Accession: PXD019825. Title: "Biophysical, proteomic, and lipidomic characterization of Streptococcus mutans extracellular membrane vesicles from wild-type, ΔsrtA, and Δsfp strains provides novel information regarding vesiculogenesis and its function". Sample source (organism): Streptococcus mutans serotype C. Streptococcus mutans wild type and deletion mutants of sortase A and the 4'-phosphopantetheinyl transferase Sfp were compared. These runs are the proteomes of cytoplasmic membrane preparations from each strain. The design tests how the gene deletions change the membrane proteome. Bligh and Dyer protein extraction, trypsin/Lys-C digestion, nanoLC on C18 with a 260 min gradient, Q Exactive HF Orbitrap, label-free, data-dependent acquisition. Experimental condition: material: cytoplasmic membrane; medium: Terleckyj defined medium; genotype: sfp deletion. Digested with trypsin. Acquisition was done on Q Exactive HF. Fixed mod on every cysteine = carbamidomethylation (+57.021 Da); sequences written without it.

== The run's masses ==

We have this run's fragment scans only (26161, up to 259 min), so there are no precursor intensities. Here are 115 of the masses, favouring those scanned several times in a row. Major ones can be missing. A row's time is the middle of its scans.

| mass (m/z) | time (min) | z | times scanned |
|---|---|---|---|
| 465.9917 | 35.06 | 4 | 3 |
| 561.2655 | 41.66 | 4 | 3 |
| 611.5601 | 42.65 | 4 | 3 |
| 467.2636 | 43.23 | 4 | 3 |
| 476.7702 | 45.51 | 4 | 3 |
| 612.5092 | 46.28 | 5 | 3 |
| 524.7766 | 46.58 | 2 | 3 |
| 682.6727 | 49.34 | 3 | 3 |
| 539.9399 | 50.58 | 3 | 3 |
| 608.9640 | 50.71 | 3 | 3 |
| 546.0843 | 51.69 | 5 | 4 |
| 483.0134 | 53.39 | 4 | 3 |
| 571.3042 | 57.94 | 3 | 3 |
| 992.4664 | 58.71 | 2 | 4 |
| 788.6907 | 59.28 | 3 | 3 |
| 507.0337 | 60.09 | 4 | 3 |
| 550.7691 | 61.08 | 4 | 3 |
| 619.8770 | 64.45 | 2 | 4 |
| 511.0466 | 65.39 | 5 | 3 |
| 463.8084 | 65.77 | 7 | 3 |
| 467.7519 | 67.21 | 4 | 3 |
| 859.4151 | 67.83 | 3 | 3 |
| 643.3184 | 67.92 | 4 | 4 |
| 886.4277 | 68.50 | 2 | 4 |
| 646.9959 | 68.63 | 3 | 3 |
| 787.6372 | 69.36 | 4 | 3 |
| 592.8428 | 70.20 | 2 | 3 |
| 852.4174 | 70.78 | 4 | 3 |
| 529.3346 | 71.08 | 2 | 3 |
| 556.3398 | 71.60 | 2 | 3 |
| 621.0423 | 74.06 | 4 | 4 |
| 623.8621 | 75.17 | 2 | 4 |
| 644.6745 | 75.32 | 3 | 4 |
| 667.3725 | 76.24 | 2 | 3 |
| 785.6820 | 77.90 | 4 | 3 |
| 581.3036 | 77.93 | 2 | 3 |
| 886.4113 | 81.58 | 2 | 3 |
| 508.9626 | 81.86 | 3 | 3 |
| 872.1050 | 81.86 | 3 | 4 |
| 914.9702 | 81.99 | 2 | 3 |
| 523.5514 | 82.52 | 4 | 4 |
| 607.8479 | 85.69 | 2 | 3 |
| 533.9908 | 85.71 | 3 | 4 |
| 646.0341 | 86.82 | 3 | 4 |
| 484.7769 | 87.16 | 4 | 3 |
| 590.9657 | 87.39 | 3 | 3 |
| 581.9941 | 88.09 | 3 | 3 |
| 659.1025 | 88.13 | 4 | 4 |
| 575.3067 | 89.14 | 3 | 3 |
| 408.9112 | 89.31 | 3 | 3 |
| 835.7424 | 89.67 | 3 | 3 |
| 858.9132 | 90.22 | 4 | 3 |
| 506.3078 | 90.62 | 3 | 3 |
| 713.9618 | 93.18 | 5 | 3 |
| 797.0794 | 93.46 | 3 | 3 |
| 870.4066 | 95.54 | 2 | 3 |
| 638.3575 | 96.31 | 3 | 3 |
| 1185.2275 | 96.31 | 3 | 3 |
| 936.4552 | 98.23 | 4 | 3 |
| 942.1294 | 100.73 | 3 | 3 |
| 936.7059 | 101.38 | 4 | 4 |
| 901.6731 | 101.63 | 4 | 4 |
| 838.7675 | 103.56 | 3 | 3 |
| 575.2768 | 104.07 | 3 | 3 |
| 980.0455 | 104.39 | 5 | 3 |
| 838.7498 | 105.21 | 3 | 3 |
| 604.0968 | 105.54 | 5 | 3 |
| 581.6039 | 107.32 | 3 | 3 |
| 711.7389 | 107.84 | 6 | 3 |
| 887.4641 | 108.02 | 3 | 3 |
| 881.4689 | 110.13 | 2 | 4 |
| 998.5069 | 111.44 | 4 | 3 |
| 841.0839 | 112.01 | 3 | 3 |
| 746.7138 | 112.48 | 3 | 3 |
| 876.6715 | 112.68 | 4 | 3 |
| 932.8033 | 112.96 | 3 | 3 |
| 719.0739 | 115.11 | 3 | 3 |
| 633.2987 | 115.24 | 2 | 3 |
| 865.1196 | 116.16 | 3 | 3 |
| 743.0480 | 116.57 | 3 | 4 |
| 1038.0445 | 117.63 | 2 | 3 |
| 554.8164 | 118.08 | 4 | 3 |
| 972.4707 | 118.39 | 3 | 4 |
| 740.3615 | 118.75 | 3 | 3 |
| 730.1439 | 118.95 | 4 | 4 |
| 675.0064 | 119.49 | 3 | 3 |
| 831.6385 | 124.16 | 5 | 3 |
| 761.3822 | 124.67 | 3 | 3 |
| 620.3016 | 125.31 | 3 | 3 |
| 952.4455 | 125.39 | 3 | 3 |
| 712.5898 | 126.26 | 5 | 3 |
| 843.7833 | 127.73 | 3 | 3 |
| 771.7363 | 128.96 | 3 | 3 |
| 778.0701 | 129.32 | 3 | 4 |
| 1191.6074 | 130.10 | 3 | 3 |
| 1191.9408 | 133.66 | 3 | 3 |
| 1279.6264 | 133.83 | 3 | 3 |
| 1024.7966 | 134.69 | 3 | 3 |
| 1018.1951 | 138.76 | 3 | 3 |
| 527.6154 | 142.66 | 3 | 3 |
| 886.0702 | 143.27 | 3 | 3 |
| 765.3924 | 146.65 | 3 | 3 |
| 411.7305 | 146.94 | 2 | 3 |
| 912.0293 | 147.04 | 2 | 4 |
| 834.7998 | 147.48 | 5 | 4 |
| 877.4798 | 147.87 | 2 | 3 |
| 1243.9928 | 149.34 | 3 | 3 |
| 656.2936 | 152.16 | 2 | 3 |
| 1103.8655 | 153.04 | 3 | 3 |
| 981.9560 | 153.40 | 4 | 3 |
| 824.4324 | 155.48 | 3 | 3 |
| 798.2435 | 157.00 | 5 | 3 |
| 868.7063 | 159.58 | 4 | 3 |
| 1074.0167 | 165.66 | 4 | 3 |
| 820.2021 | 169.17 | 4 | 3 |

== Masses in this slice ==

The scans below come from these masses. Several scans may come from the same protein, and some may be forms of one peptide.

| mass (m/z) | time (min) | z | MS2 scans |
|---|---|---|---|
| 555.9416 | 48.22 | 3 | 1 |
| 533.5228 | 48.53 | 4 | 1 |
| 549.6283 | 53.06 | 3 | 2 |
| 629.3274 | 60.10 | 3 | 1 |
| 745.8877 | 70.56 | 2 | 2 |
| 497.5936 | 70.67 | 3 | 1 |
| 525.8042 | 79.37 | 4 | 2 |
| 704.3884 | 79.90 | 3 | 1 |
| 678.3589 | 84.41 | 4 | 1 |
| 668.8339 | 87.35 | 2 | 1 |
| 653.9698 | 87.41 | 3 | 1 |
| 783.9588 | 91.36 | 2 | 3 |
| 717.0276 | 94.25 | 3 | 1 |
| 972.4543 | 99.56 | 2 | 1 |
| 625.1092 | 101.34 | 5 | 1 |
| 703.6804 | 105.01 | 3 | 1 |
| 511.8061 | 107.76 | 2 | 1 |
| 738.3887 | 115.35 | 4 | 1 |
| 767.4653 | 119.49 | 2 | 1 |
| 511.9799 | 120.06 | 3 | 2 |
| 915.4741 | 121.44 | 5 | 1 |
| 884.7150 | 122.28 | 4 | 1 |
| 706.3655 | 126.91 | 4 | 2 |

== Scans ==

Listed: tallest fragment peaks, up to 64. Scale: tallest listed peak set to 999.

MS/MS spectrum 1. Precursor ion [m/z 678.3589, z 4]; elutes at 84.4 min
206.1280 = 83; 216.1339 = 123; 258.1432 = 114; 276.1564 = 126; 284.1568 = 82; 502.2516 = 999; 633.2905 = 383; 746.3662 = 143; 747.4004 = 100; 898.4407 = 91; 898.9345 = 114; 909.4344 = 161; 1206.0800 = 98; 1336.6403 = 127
Candidate: SKTISINAGSSSLKWQLYLMPEEK
Conf.: 90%
Fragment annotation:
* 276.1564 = y2
* 502.2516 = y4
* 633.2905 = y5
* 746.3662 = y6
* 909.4344 = y7
* 1336.6403 = y10
* 216.1339 = b2
* 258.1432 = y2-H2O

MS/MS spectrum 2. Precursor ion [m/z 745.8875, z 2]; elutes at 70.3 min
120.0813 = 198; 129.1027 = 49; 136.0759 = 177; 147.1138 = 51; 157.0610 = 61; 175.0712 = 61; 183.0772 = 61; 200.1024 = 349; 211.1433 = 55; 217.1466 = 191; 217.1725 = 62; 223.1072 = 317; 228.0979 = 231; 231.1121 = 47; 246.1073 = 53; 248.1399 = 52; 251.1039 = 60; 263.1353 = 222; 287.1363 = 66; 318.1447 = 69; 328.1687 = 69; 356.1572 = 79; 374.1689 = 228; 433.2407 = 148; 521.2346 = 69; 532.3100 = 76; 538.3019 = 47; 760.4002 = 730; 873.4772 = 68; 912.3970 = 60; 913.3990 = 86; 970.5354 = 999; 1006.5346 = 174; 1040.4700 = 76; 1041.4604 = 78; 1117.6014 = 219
Candidate: SSAQFPLPMVNTAK
Conf.: 99%
Fragment annotation:
* 147.1138 = y1
* 433.2407 = y4
* 532.3100 = y5
* 760.4002 = y7
* 873.4772 = y8
* 970.5354 = y9
* 1117.6014 = y10
* 175.0712 = b2
* 246.1073 = b3
* 374.1689 = b4
* 521.2346 = b5
* 129.1027 = y1-H2O
* 157.0610 = b2-H2O
* 228.0979 = b3-H2O
* 356.1572 = b4-H2O
* 200.1024 = AQ internal
* 211.1433 = PL internal
* 287.1363 = SAQ internal
* 328.1687 = PMV internal
* 538.3019 = PLPMV internal
* 120.0813 = immonium F

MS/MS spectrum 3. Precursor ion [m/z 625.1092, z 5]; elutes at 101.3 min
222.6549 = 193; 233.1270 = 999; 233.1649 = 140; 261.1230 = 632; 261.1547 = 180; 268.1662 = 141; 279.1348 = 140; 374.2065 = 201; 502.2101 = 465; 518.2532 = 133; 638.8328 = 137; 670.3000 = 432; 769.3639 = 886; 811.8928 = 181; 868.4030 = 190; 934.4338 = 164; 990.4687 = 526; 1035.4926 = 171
Candidate: TGDLDPAVIPYLMDNTEDFKTPEDIRR
Conf.: 90%
Fragment annotation:
* 222.6549 = y3²⁺
* 638.8328 = y10²⁺
* 868.4030 = y14²⁺
* 990.4687 = y16²⁺
* 502.2101 = b5
* 670.3000 = b7
* 769.3639 = b8
* 233.1270 = PY-CO internal
* 261.1230 = PY internal
* 374.2065 = IPY internal

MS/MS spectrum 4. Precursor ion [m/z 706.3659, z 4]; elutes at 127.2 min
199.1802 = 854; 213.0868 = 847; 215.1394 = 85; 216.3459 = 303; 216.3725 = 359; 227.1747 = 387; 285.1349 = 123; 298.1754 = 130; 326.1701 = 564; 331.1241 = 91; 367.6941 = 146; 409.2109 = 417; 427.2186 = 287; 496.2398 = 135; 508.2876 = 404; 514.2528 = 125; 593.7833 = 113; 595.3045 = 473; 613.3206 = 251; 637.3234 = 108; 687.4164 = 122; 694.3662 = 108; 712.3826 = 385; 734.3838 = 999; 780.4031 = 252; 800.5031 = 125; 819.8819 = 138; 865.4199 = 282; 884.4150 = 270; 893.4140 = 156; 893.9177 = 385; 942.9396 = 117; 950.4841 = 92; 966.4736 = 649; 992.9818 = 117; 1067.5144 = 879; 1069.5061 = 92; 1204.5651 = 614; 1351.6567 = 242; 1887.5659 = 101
Candidate: ILPDITSVVVFDTAFHTTMPEVAYR
Conf.: 99%
Fragment annotation:
* 508.2876 = y4
* 637.3234 = y5
* 734.3838 = y6
* 367.6941 = y6²⁺
* 865.4199 = y7
* 966.4736 = y8
* 1067.5144 = y9
* 1204.5651 = y10
* 1351.6567 = y11
* 819.8819 = y14²⁺
* 893.4140 = y15²⁺
* 942.9396 = y16²⁺
* 227.1747 = b2
* 593.7833 = y10-H2O²⁺
* 884.4150 = y15-H2O²⁺
* 199.1802 = a2
* 213.0868 = PD internal
* 215.1394 = IT internal
* 285.1349 = FH internal
* 326.1701 = LPD internal
* 427.2186 = PDIT internal
* 514.2528 = PDITS internal
* 613.3206 = PDITSV internal

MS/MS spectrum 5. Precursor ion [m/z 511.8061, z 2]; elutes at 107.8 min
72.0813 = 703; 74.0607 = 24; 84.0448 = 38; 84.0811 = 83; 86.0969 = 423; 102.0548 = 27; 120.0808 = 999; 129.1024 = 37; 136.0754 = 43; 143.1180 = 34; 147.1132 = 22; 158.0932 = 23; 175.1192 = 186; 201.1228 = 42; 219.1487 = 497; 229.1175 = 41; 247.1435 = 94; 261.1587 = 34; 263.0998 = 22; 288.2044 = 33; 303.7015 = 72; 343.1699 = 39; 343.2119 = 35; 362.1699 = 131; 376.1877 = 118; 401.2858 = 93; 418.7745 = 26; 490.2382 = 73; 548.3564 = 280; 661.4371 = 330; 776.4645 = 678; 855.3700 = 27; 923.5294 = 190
Candidate: VFDLFLLR
Conf.: 99%
Fragment annotation:
* 175.1192 = y1
* 288.2044 = y2
* 401.2858 = y3
* 548.3564 = y4
* 661.4371 = y5
* 776.4645 = y6
* 923.5294 = y7
* 247.1435 = b2
* 362.1699 = b3
* 158.0932 = y1-NH3
* 219.1487 = a2
* 201.1228 = DL-CO internal
* 229.1175 = DL internal
* 261.1587 = LF internal
* 263.0998 = FD internal
* 376.1877 = FDL internal
* 72.0813 = immonium V
* 86.0969 = immonium L/I
* 120.0808 = immonium F

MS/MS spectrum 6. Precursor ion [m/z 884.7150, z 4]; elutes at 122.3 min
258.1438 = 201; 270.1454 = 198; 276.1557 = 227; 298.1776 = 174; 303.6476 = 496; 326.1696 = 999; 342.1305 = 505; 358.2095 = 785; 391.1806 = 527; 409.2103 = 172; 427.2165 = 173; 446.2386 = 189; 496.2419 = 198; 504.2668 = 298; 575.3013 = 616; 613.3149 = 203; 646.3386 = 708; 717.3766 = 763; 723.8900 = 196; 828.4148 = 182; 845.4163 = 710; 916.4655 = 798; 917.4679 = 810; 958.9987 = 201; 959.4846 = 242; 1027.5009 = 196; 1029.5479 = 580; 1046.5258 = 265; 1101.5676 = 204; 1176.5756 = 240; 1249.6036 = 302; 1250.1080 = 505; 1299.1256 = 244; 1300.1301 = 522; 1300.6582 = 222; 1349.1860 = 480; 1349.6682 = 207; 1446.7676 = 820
Candidate: ILPDITSVVVFDTAFHTTMPEVAYRYPLPNK at M+1
Conf.: 60%
Fragment annotation:
* 358.2095 = y3
* 1446.7676 = y12
* 723.8900 = y12²⁺
* 958.9987 = y16²⁺
* 1249.6036 = y21²⁺
* 1299.1256 = y22²⁺
* 1250.1080 = y21²⁺ M+1

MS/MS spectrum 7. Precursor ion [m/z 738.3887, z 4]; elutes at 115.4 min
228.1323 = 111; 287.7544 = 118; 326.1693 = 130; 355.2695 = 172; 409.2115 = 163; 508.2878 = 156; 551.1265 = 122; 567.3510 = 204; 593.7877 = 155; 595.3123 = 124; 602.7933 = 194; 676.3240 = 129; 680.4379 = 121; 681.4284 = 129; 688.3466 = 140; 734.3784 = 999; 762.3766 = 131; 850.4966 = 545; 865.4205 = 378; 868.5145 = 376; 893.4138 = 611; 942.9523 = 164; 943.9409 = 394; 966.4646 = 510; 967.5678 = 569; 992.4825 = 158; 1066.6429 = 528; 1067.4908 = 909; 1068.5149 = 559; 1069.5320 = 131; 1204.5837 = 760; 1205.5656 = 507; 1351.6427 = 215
Against scan 4, this peptide measures about 128.09 Da heavier. Shared peaks include that scan's y4, y6, y7, y8, y10, y11, y15²⁺ and y16²⁺. Shifted by that mass: that scan's b2 to 355.2695 (b3 here).
Candidate: KILPDITSVVVFDTAFHTTMPEVAYR
Conf.: 99%
Fragment annotation:
* 409.2115 = y3
* 508.2878 = y4
* 734.3784 = y6
* 865.4205 = y7
* 966.4646 = y8
* 1204.5837 = y10
* 602.7933 = y10²⁺
* 1351.6427 = y11
* 676.3240 = y11²⁺
* 762.3766 = y13²⁺
* 893.4138 = y15²⁺
* 942.9523 = y16²⁺
* 992.4825 = y17²⁺
* 355.2695 = b3
* 567.3510 = b5
* 680.4379 = b6
* 868.5145 = b8
* 967.5678 = b9
* 1066.6429 = b10
* 593.7877 = y10-H2O²⁺
* 850.4966 = b8-H2O
* 326.1693 = LPD internal

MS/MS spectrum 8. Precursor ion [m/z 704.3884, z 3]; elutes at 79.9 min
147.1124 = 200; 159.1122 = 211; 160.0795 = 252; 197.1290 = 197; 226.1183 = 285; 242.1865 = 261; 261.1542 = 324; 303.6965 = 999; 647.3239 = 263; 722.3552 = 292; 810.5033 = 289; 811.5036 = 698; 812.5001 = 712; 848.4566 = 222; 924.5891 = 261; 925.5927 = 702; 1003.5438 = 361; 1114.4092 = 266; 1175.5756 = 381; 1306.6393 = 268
Candidate: LKLITVHMGN[Deamidated]GVSLTAVDGGK
Conf.: 85%
Fragment annotation:
* 147.1124 = y1
* 261.1542 = y3
* 647.3239 = y7
* 1003.5438 = y11
* 1175.5756 = y13
* 1306.6393 = y14
* 722.3552 = y15²⁺
* 242.1865 = b2

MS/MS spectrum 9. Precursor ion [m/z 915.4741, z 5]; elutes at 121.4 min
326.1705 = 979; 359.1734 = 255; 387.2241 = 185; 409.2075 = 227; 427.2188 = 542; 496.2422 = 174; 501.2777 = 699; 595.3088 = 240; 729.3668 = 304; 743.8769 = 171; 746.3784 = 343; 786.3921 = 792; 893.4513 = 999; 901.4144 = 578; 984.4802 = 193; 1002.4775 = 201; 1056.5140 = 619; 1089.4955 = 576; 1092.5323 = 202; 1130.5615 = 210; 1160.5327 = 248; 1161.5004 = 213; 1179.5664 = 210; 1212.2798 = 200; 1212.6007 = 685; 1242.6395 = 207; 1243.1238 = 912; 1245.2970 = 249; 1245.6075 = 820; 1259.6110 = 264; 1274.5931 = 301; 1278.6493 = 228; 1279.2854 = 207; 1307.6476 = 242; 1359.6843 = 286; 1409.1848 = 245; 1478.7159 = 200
Candidate: ILPDITSVVVFDTAFHTTMPEVAYRYPLPNKYFTENQVR at M+1
Conf.: 55%
Fragment annotation:
* 746.3784 = y6
* 893.4513 = y7
* 1056.5140 = y8
* 1242.6395 = y20²⁺
* 1409.1848 = y23²⁺
* 1212.2798 = y30³⁺
* 1245.2970 = y31³⁺
* 1243.1238 = b23²⁺
* 729.3668 = y6-NH3
* 326.1705 = LPD internal
* 387.2241 = TSVV internal
* 427.2188 = PDIT internal

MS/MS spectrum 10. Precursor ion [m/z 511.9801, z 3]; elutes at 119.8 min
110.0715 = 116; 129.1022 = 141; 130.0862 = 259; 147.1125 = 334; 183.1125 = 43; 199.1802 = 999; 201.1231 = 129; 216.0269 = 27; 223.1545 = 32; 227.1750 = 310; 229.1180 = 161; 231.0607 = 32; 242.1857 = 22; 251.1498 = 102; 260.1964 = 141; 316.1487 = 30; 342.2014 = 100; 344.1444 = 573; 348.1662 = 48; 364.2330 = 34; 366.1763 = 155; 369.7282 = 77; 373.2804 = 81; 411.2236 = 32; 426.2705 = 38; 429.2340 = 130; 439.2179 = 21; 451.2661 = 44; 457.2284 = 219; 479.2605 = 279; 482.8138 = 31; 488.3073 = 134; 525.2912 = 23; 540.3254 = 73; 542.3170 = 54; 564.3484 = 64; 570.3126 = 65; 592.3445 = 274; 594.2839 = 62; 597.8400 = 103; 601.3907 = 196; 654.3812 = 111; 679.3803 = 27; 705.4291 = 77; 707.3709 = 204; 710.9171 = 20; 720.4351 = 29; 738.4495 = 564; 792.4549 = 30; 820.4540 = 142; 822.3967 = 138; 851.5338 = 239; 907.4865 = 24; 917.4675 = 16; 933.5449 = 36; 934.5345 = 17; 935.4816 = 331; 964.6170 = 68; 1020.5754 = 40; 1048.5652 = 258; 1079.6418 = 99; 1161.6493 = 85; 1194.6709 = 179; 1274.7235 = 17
Candidate: ILLDDLIHLDIIK
Conf.: 99%
Fragment annotation:
* 147.1125 = y1
* 260.1964 = y2
* 373.2804 = y3
* 488.3073 = y4
* 601.3907 = y5
* 738.4495 = y6
* 369.7282 = y6²⁺
* 851.5338 = y7
* 426.2705 = y7²⁺
* 964.6170 = y8
* 482.8138 = y8²⁺
* 1079.6418 = y9
* 540.3254 = y9²⁺
* 1194.6709 = y10
* 597.8400 = y10²⁺
* 654.3812 = y11²⁺
* 710.9171 = y12²⁺
* 227.1750 = b2
* 570.3126 = b5
* 933.5449 = b8
* 1161.6493 = b10
* 1274.7235 = b11
* 129.1022 = y1-H2O
* 130.0862 = y1-NH3
* 242.1857 = y2-H2O
* 720.4351 = y6-H2O
* 199.1802 = a2
* 542.3170 = a5
* 201.1231 = LD-CO internal
* 223.1545 = IH-CO internal
* 229.1180 = LD internal
* 231.0607 = DD internal
* 251.1498 = IH internal
* 342.2014 = LLD internal
* 344.1444 = LDD internal
* 364.2330 = LIH internal
* 366.1763 = HLD internal
* 457.2284 = LLDD internal
* 479.2605 = DLIH internal
* 110.0715 = immonium H

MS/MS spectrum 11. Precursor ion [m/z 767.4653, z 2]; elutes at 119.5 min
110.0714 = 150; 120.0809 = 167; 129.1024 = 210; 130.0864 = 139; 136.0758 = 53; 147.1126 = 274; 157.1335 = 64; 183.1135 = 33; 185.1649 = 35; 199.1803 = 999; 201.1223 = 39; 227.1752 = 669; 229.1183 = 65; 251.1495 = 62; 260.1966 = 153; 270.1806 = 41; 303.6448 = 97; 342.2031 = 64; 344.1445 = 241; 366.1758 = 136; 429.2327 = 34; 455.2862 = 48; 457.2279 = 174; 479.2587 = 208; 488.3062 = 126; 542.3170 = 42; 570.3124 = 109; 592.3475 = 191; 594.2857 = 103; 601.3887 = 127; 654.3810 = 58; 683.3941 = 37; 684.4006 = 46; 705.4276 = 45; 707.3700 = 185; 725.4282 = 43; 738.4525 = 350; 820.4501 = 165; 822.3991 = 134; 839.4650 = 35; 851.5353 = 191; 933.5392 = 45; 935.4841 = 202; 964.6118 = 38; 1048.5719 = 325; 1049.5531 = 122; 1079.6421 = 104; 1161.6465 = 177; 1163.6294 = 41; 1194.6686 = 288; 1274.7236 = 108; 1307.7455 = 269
Same neutral mass as scan 10, at another charge and at about the same time. Recurring here: scan 10's y4, y5, y6, y7, y8, y9, y10 and y11²⁺.
Candidate: ILLDDLIHLDIIK
Conf.: 99%
Fragment annotation:
* 147.1126 = y1
* 260.1966 = y2
* 488.3062 = y4
* 601.3887 = y5
* 738.4525 = y6
* 851.5353 = y7
* 964.6118 = y8
* 1079.6421 = y9
* 1194.6686 = y10
* 1307.7455 = y11
* 654.3810 = y11²⁺
* 227.1752 = b2
* 455.2862 = b4
* 570.3124 = b5
* 683.3941 = b6
* 933.5392 = b8
* 1161.6465 = b10
* 1274.7236 = b11
* 129.1024 = y1-H2O
* 130.0864 = y1-NH3
* 199.1803 = a2
* 542.3170 = a5
* 201.1223 = LD-CO internal
* 229.1183 = LD internal
* 251.1495 = IH internal
* 342.2031 = LLD internal
* 344.1445 = LDD internal
* 366.1758 = HLD internal
* 457.2279 = LLDD internal
* 479.2587 = DLIH internal
* 110.0714 = immonium H

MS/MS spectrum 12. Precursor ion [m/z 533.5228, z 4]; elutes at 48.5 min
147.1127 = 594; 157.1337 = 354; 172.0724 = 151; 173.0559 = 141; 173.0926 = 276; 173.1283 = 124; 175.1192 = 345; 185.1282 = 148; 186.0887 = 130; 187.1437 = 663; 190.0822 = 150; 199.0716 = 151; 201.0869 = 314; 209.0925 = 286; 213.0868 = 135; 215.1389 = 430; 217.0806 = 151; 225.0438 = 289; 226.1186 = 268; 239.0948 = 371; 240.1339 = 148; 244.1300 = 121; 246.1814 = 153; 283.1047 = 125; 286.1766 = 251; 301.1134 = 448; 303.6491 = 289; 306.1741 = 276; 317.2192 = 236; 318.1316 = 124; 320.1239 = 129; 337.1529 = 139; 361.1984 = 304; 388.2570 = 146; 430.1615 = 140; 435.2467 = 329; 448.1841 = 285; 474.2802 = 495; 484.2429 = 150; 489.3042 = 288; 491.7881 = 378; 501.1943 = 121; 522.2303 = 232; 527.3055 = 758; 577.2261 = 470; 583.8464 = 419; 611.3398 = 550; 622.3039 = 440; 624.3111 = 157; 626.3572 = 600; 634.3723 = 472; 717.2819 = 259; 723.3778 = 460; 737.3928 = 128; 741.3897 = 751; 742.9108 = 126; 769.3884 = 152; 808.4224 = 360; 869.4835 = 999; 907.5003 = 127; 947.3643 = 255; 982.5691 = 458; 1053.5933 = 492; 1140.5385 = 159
Candidate: FN[Deamidated]GQEASETLAIKDHTAAVK
Conf.: 98%
Fragment annotation:
* 147.1127 = y1
* 246.1814 = y2
* 317.2192 = y3
* 388.2570 = y4
* 489.3042 = y5
* 626.3572 = y6
* 741.3897 = y7
* 869.4835 = y8
* 435.2467 = y8²⁺
* 982.5691 = y9
* 491.7881 = y9²⁺
* 527.3055 = y10²⁺
* 583.8464 = y11²⁺
* 634.3723 = y12²⁺
* 320.1239 = b3
* 448.1841 = b4
* 577.2261 = b5
* 723.3778 = y7-H2O
* 717.2819 = b7-H2O
* 157.1337 = LA-CO internal
* 173.0559 = N[Deamidated]G internal
* 173.0926 = TA internal
* 185.1282 = LA internal
* 186.0887 = GQ internal
* 187.1437 = TL-CO internal
* 199.0716 = SE-H2O internal
* 201.0869 = EA internal
* 215.1389 = TL internal
* 217.0806 = SE internal
* 244.1300 = KD internal
* 286.1766 = TLA internal
* 301.1134 = N[Deamidated]GQ internal
* 318.1316 = SET internal

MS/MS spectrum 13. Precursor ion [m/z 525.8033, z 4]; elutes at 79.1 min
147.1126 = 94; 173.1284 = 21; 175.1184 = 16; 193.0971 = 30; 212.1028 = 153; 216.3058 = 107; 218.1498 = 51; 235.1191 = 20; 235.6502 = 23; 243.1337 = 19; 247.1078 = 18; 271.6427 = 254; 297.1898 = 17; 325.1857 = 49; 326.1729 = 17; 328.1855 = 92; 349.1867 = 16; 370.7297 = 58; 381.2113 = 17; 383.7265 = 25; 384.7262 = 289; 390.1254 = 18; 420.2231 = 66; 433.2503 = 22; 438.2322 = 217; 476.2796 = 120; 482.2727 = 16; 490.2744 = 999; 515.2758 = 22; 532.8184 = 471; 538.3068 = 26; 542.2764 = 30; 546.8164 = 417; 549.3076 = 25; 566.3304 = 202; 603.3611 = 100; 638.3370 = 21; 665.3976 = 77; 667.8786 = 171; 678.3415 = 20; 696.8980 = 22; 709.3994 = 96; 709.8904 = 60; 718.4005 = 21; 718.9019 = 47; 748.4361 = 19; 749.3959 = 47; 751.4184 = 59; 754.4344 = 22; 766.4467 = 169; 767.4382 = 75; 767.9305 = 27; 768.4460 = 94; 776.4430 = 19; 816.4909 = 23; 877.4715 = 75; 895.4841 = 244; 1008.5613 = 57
Candidate: VEELALLAPLHNKANAAGIR
Conf.: 60%
Fragment annotation:
* 175.1184 = y1
* 542.2764 = b5
* 768.4460 = b7
* 328.1855 = y7-NH3²⁺

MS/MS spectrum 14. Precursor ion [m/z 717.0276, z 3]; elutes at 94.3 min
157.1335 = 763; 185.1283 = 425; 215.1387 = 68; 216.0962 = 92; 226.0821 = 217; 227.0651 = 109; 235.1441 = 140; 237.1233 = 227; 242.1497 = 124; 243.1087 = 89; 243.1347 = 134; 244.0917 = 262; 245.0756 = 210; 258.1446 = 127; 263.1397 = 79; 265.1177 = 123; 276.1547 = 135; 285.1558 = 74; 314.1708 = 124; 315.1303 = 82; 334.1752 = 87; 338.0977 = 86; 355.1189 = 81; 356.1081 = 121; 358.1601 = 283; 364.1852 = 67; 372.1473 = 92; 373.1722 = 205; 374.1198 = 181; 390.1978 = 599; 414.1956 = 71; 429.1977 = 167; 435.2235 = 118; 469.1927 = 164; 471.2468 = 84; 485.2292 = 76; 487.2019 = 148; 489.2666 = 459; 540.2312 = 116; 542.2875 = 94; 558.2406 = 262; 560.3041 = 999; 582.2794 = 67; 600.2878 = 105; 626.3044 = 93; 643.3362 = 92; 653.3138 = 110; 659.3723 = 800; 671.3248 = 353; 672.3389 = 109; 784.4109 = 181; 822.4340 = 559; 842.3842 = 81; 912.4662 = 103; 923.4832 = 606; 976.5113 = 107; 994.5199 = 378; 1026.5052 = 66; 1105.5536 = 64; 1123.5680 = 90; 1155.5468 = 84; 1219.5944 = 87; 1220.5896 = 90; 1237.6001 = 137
Candidate: ALEDELLQNEATYVAVNEK
Conf.: 99%
Fragment annotation:
* 276.1547 = y2
* 390.1978 = y3
* 489.2666 = y4
* 560.3041 = y5
* 659.3723 = y6
* 822.4340 = y7
* 923.4832 = y8
* 994.5199 = y9
* 1123.5680 = y10
* 1237.6001 = y11
* 185.1283 = b2
* 314.1708 = b3
* 429.1977 = b4
* 558.2406 = b5
* 671.3248 = b6
* 784.4109 = b7
* 912.4662 = b8
* 1026.5052 = b9
* 1155.5468 = b10
* 258.1446 = y2-H2O
* 373.1722 = y3-NH3
* 542.2875 = y5-H2O
* 976.5113 = y9-H2O
* 1105.5536 = y10-H2O
* 1219.5944 = y11-H2O
* 1220.5896 = y11-NH3
* 540.2312 = b5-H2O
* 653.3138 = b6-H2O
* 157.1335 = a2
* 215.1387 = LE-CO internal
* 216.0962 = NE-CO internal
* 226.0821 = NE-H2O internal
* 227.0651 = ED-H2O internal
* 235.1441 = YV-CO internal
* 237.1233 = TY-CO internal
* 242.1497 = LQ internal
* 243.1087 = QN internal
* 243.1347 = LE internal
* 244.0917 = NE internal
* 245.0756 = ED internal
* 263.1397 = YV internal
* 265.1177 = TY internal
* 285.1558 = AVN internal
* 315.1303 = NEA internal
* 334.1752 = YVA internal
* 356.1081 = EDE-H2O internal
* 358.1601 = LED internal
* 364.1852 = TYV internal
* 374.1198 = EDE internal
* 414.1956 = AVNE internal
* 435.2235 = ATYV internal
* 471.2468 = DELL internal
* 487.2019 = LEDE internal

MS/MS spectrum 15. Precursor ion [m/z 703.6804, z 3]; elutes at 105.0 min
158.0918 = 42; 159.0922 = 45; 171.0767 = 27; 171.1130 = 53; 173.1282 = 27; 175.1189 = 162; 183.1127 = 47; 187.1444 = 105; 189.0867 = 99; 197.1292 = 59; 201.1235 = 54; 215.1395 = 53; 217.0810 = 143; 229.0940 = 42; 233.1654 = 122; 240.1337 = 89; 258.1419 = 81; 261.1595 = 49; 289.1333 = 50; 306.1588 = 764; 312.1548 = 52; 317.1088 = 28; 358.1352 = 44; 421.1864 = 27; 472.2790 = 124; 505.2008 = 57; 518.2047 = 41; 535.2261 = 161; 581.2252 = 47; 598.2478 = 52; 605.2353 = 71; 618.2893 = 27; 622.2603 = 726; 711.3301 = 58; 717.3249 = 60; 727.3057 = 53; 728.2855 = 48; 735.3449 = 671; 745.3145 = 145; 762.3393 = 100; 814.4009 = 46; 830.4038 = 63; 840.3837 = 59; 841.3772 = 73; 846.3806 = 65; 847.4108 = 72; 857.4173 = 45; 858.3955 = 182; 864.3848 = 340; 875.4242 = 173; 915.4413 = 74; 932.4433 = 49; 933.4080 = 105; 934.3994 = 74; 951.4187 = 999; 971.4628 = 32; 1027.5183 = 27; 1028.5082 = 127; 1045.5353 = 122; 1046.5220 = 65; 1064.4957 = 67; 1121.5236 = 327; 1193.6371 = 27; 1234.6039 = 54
Candidate: IFNNESGLLGISELSNDMR
Conf.: 99%
Fragment annotation:
* 175.1189 = y1
* 306.1588 = y2
* 421.1864 = y3
* 535.2261 = y4
* 622.2603 = y5
* 735.3449 = y6
* 864.3848 = y7
* 951.4187 = y8
* 1064.4957 = y9
* 1121.5236 = y10
* 1234.6039 = y11
* 261.1595 = b2
* 618.2893 = b5
* 762.3393 = b7
* 875.4242 = b8
* 1045.5353 = b10
* 158.0918 = y1-NH3
* 289.1333 = y2-NH3
* 518.2047 = y4-NH3
* 605.2353 = y5-NH3
* 846.3806 = y7-H2O
* 933.4080 = y8-H2O
* 934.3994 = y8-NH3
* 745.3145 = b7-NH3
* 857.4173 = b8-H2O
* 858.3955 = b8-NH3
* 1027.5183 = b10-H2O
* 1028.5082 = b10-NH3
* 233.1654 = a2
* 171.1130 = GL internal
* 173.1282 = IS-CO internal
* 183.1127 = IS-H2O internal
* 189.0867 = ES-CO internal
* 201.1235 = IS internal
* 217.0810 = ES internal
* 229.0940 = NN internal
* 240.1337 = SGL-H2O internal
* 258.1419 = SGL internal
* 317.1088 = SND internal
* 358.1352 = NNE internal
* 505.2008 = FNNE internal

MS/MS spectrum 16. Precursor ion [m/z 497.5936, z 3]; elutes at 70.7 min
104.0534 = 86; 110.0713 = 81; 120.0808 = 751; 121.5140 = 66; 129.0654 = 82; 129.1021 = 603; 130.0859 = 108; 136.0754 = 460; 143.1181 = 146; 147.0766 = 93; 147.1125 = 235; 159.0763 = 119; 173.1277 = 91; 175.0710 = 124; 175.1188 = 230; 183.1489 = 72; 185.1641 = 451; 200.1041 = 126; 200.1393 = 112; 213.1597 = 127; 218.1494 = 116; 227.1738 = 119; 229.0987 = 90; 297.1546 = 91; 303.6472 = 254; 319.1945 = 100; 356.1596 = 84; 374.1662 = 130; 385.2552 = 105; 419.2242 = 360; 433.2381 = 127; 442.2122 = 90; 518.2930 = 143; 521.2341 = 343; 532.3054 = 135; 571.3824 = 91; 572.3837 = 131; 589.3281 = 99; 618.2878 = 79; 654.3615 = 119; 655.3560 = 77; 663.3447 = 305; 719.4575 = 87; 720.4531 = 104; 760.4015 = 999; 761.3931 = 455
Same neutral mass as scan 2, in a different charge state and at about the same time. Recurring here: that scan's b2, b4, b5, y1, y4, y5 and y7.
Candidate: SSAQFPLPMVNTAK
Conf.: 99%
Fragment annotation:
* 147.1125 = y1
* 218.1494 = y2
* 319.1945 = y3
* 433.2381 = y4
* 532.3054 = y5
* 663.3447 = y6
* 760.4015 = y7
* 175.0710 = b2
* 374.1662 = b4
* 521.2341 = b5
* 618.2878 = b6
* 129.1021 = y1-H2O
* 130.0859 = y1-NH3
* 200.1393 = y2-H2O
* 356.1596 = b4-H2O
* 147.0766 = a2
* 159.0763 = SA internal
* 200.1041 = AQ internal
* 229.0987 = PM internal
* 442.2122 = PMVN internal
* 104.0534 = immonium M
* 120.0808 = immonium F

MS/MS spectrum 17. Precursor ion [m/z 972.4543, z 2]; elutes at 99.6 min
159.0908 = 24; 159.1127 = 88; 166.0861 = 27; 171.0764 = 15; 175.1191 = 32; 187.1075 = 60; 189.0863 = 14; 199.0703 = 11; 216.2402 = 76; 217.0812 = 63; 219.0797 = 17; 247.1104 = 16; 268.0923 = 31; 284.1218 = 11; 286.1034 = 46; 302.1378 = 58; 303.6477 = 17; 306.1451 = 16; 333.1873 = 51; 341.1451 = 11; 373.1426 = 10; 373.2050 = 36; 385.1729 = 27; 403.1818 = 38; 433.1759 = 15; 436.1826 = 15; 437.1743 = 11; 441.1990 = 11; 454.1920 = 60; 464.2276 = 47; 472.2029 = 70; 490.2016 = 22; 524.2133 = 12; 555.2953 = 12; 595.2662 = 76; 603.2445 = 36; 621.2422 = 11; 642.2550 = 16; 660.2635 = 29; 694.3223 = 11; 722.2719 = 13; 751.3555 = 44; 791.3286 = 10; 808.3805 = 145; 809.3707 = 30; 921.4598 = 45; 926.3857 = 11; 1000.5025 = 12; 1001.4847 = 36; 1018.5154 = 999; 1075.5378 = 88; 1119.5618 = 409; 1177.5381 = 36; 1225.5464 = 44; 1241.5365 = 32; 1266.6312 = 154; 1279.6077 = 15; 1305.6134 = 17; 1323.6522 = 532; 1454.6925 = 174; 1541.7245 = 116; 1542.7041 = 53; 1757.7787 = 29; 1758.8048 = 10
Candidate: SVDTSMGFTPLGGVMMGTR
Conf.: 99%
Fragment annotation:
* 175.1191 = y1
* 333.1873 = y3
* 464.2276 = y4
* 595.2662 = y5
* 751.3555 = y7
* 808.3805 = y8
* 921.4598 = y9
* 1018.5154 = y10
* 1119.5618 = y11
* 1266.6312 = y12
* 1323.6522 = y13
* 1454.6925 = y14
* 1541.7245 = y15
* 187.1075 = b2
* 302.1378 = b3
* 403.1818 = b4
* 926.3857 = b9
* 1000.5025 = y10-H2O
* 1001.4847 = y10-NH3
* 284.1218 = b3-H2O
* 385.1729 = b4-H2O
* 472.2029 = b5-H2O
* 603.2445 = b6-H2O
* 660.2635 = b7-H2O
* 159.1127 = a2
* 171.0764 = TS-H2O internal
* 189.0863 = TS internal
* 199.0703 = DT-H2O internal
* 217.0812 = DT internal
* 219.0797 = SM internal
* 306.1451 = GFT internal
* 555.2953 = PLGGVM internal

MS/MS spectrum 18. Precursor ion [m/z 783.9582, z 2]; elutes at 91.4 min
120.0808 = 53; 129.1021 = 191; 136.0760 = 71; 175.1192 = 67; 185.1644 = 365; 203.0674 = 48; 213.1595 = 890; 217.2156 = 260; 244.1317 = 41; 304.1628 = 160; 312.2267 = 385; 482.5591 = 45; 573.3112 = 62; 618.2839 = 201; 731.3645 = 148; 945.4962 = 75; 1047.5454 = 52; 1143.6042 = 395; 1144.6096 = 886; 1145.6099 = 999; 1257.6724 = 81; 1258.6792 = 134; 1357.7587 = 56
Candidate: VLVIPTDEELVIAR
Conf.: 60%
Fragment annotation:
* 175.1192 = y1
* 213.1595 = b2
* 312.2267 = b3
* 185.1644 = a2

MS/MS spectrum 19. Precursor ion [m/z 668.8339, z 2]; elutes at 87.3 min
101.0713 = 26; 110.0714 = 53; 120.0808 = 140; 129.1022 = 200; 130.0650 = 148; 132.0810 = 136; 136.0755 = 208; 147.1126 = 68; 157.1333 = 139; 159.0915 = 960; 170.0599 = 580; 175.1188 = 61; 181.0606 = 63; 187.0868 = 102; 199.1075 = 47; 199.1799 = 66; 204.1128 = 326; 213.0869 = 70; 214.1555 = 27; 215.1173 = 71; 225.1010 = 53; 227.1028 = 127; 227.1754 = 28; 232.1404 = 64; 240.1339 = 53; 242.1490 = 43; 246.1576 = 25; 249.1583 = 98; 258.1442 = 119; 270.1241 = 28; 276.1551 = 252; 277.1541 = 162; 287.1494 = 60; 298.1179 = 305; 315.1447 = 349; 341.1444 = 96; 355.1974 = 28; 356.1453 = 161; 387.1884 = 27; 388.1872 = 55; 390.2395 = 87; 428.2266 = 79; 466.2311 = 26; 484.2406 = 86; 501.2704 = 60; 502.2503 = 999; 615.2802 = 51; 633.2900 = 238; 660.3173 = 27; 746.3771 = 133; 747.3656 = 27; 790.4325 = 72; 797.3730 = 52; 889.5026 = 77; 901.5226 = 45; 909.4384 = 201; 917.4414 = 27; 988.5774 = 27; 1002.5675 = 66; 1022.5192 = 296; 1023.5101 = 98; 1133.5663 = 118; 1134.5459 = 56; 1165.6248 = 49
Relative to scan 1, the neutral mass is about 1373.75 Da lighter. Recurring here: that scan's y2, y4, y5, y6 and y7.
Candidate: WQLYLMPEEK
Conf.: 99%
Fragment annotation:
* 147.1126 = y1
* 276.1551 = y2
* 502.2503 = y4
* 633.2900 = y5
* 746.3771 = y6
* 909.4384 = y7
* 1022.5192 = y8
* 315.1447 = b2
* 428.2266 = b3
* 129.1022 = y1-H2O
* 258.1442 = y2-H2O
* 387.1884 = y3-H2O
* 484.2406 = y4-H2O
* 615.2802 = y5-H2O
* 298.1179 = b2-NH3
* 287.1494 = a2
* 660.3173 = precursor-NH3²⁺
* 199.1075 = PE-CO internal
* 214.1555 = QL-CO internal
* 227.1028 = PE internal
* 242.1490 = QL internal
* 249.1583 = LY-CO internal
* 277.1541 = LY internal
* 356.1453 = PEE internal
* 390.2395 = LYL internal
* 101.0713 = immonium Q
* 136.0755 = immonium Y
* 159.0915 = immonium W

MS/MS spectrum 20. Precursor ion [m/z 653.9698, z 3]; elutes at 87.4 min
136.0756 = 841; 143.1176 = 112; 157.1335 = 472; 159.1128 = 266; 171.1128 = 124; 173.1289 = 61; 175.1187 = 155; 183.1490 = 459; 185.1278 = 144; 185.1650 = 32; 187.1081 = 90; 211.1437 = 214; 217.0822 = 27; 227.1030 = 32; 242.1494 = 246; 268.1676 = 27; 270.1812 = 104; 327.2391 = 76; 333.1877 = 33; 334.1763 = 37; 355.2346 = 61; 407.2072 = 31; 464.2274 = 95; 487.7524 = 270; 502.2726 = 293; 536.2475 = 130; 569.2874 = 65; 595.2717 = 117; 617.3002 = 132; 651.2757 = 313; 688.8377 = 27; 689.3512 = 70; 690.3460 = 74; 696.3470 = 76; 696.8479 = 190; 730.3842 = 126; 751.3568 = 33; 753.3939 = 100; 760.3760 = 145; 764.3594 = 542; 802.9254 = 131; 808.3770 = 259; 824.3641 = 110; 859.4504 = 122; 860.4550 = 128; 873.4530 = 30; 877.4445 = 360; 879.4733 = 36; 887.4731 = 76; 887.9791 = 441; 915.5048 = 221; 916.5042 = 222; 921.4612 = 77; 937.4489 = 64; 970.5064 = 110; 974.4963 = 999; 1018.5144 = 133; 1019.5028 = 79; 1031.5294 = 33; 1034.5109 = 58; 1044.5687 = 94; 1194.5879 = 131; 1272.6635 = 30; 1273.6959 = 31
Against scan 17, this peptide measures about 15.99 Da heavier. Recurring here: that scan's y1, y3, y4, y5, y7, y8, y9 and y10.
Candidate: SVDTSM[Oxidation]GFTPLGGVMMGTR
Conf.: 90%
Fragment annotation:
* 175.1187 = y1
* 333.1877 = y3
* 464.2274 = y4
* 595.2717 = y5
* 751.3568 = y7
* 808.3770 = y8
* 921.4612 = y9
* 1018.5144 = y10
* 187.1081 = b2
* 159.1128 = a2
Likely also present: LGYPLLDEMTR, charge 2, m/z 654.34; its peaks: b2 171.1128, b3 334.1763, y3 407.2072, y4 536.2475, y5 651.2757, y6 764.3594, y7 877.4445, y8 974.4963

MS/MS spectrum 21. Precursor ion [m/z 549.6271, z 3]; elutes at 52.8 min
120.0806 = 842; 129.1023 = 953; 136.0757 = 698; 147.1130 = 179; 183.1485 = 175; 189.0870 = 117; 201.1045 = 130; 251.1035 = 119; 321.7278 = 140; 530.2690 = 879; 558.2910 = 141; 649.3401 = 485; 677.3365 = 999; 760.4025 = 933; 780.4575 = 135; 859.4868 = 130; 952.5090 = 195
Compared with scan 2, the neutral mass is about 156.10 Da heavier. The peaks in common include that scan's y1 and y7. Moved by the same mass: scan 2's b4 to 530.2690 (b5 here), b5 to 677.3365 (b6 here).
Candidate: RSSAQFPLPMVNTAK
Conf.: 90%
Fragment annotation:
* 147.1130 = y1
* 760.4025 = y7
* 530.2690 = b5
* 677.3365 = b6
* 558.2910 = b10²⁺
* 129.1023 = y1-H2O
* 649.3401 = a6
* 120.0806 = immonium F

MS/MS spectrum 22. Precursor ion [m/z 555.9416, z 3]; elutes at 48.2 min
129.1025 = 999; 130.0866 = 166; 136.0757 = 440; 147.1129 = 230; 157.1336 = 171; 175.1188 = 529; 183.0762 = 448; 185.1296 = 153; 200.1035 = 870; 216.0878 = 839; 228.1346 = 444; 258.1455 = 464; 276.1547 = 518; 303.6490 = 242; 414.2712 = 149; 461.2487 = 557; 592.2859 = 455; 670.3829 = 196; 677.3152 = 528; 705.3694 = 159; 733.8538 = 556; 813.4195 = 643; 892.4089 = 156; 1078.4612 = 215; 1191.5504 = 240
Candidate: AQIADYIRENTDEK
Conf.: 90%
Fragment annotation:
* 147.1129 = y1
* 276.1547 = y2
* 677.3152 = y11²⁺
* 733.8538 = y12²⁺
* 200.1035 = b2
* 129.1025 = y1-H2O
* 130.0866 = y1-NH3
* 258.1455 = y2-H2O
* 183.0762 = b2-NH3
* 157.1336 = IA-CO internal
* 185.1296 = IA internal
* 136.0757 = immonium Y

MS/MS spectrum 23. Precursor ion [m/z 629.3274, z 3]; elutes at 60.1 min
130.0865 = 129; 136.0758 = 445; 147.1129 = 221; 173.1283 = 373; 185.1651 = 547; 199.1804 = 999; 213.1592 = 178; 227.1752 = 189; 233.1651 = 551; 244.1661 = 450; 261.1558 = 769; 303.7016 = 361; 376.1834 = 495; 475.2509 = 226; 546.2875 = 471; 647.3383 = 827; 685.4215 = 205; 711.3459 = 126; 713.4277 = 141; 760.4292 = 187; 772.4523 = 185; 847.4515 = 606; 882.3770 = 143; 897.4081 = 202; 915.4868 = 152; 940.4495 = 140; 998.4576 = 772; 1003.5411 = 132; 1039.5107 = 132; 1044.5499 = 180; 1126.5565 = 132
Compared with scan 8, the neutral mass is about 225.18 Da lighter. Recurring here: that scan's y1, y3, y7 and y11.
Candidate: LITVHM[Oxidation]GN[Deamidated]GVSLTAVDGGK
Conf.: 90%
Fragment annotation:
* 147.1129 = y1
* 261.1558 = y3
* 376.1834 = y4
* 475.2509 = y5
* 546.2875 = y6
* 647.3383 = y7
* 847.4515 = y9
* 1003.5411 = y11
* 227.1752 = b2
* 940.4495 = b9
* 1126.5565 = b11
* 130.0865 = y1-NH3
* 199.1804 = a2

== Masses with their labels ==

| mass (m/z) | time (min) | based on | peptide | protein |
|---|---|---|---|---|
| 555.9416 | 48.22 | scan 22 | AQIADYIRENTDEK | DUF2079 domain-containing protein (A0AAX1K143) |
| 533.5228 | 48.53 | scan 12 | FN[Deamidated]GQEASETLAIKDHTAAVK | ackA |
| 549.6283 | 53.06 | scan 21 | RSSAQFPLPMVNTAK | DUF2079 domain-containing protein (A0AAX1K143) |
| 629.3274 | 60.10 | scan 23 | LITVHM[Oxidation]GN[Deamidated]GVSLTAVDGGK | ackA |
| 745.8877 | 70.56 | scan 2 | SSAQFPLPMVNTAK | DUF2079 domain-containing protein (A0AAX1K143) |
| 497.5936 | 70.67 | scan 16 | SSAQFPLPMVNTAK | DUF2079 domain-containing protein (A0AAX1K143) |
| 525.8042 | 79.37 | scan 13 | VEELALLAPLHNKANAAGIR (uncertain) | ackA, if the peptide is right |
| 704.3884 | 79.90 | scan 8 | LKLITVHMGN[Deamidated]GVSLTAVDGGK | ackA |
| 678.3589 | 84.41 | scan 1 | SKTISINAGSSSLKWQLYLMPEEK | ackA |
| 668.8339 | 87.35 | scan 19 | WQLYLMPEEK | ackA |
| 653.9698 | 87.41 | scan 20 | SVDTSM[Oxidation]GFTPLGGVMMGTR | ackA |
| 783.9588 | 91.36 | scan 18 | VLVIPTDEELVIAR (uncertain) | ackA, if the peptide is right |
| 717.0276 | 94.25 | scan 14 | ALEDELLQNEATYVAVNEK | DUF2079 domain-containing protein (A0AAX1K143) |
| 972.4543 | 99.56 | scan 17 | SVDTSMGFTPLGGVMMGTR | ackA |
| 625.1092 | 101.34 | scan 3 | TGDLDPAVIPYLMDNTEDFKTPEDIRR | ackA |
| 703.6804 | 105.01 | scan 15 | IFNNESGLLGISELSNDMR | ackA |
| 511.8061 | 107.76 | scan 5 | VFDLFLLR | DUF2079 domain-containing protein (A0AAX1K143) |
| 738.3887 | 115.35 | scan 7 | KILPDITSVVVFDTAFHTTMPEVAYR | ackA |
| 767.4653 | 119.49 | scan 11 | ILLDDLIHLDIIK | ackA |
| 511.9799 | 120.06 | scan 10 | ILLDDLIHLDIIK | ackA |
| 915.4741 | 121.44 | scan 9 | ILPDITSVVVFDTAFHTTMPEVAYRYPLPNKYFTENQVR at M+1 (uncertain) | ackA, if the peptide is right |
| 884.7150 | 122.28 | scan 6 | ILPDITSVVVFDTAFHTTMPEVAYRYPLPNK at M+1 (uncertain) | ackA, if the peptide is right |
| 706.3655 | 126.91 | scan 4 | ILPDITSVVVFDTAFHTTMPEVAYR | ackA |

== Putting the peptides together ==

- Scans 1, 3, 4, 7, 8, 10, 11, 12, 15, 17, 19, 20 and 23: 11 peptides of Acetate kinase (ackA, Q8DS57). These scans cover residues 2-25, 46-78, 135-160 and 201-286 of its 399 residues. Scans 6, 9, 13 and 18 may belong here too.
- Scans 2, 5, 14, 16, 21 and 22: 5 peptides of DUF2079 domain-containing protein (IGS65_007160, A0AAX1K143). These scans cover residues 382-389, 420-433, 452-466 and 472-490 of its 523 residues.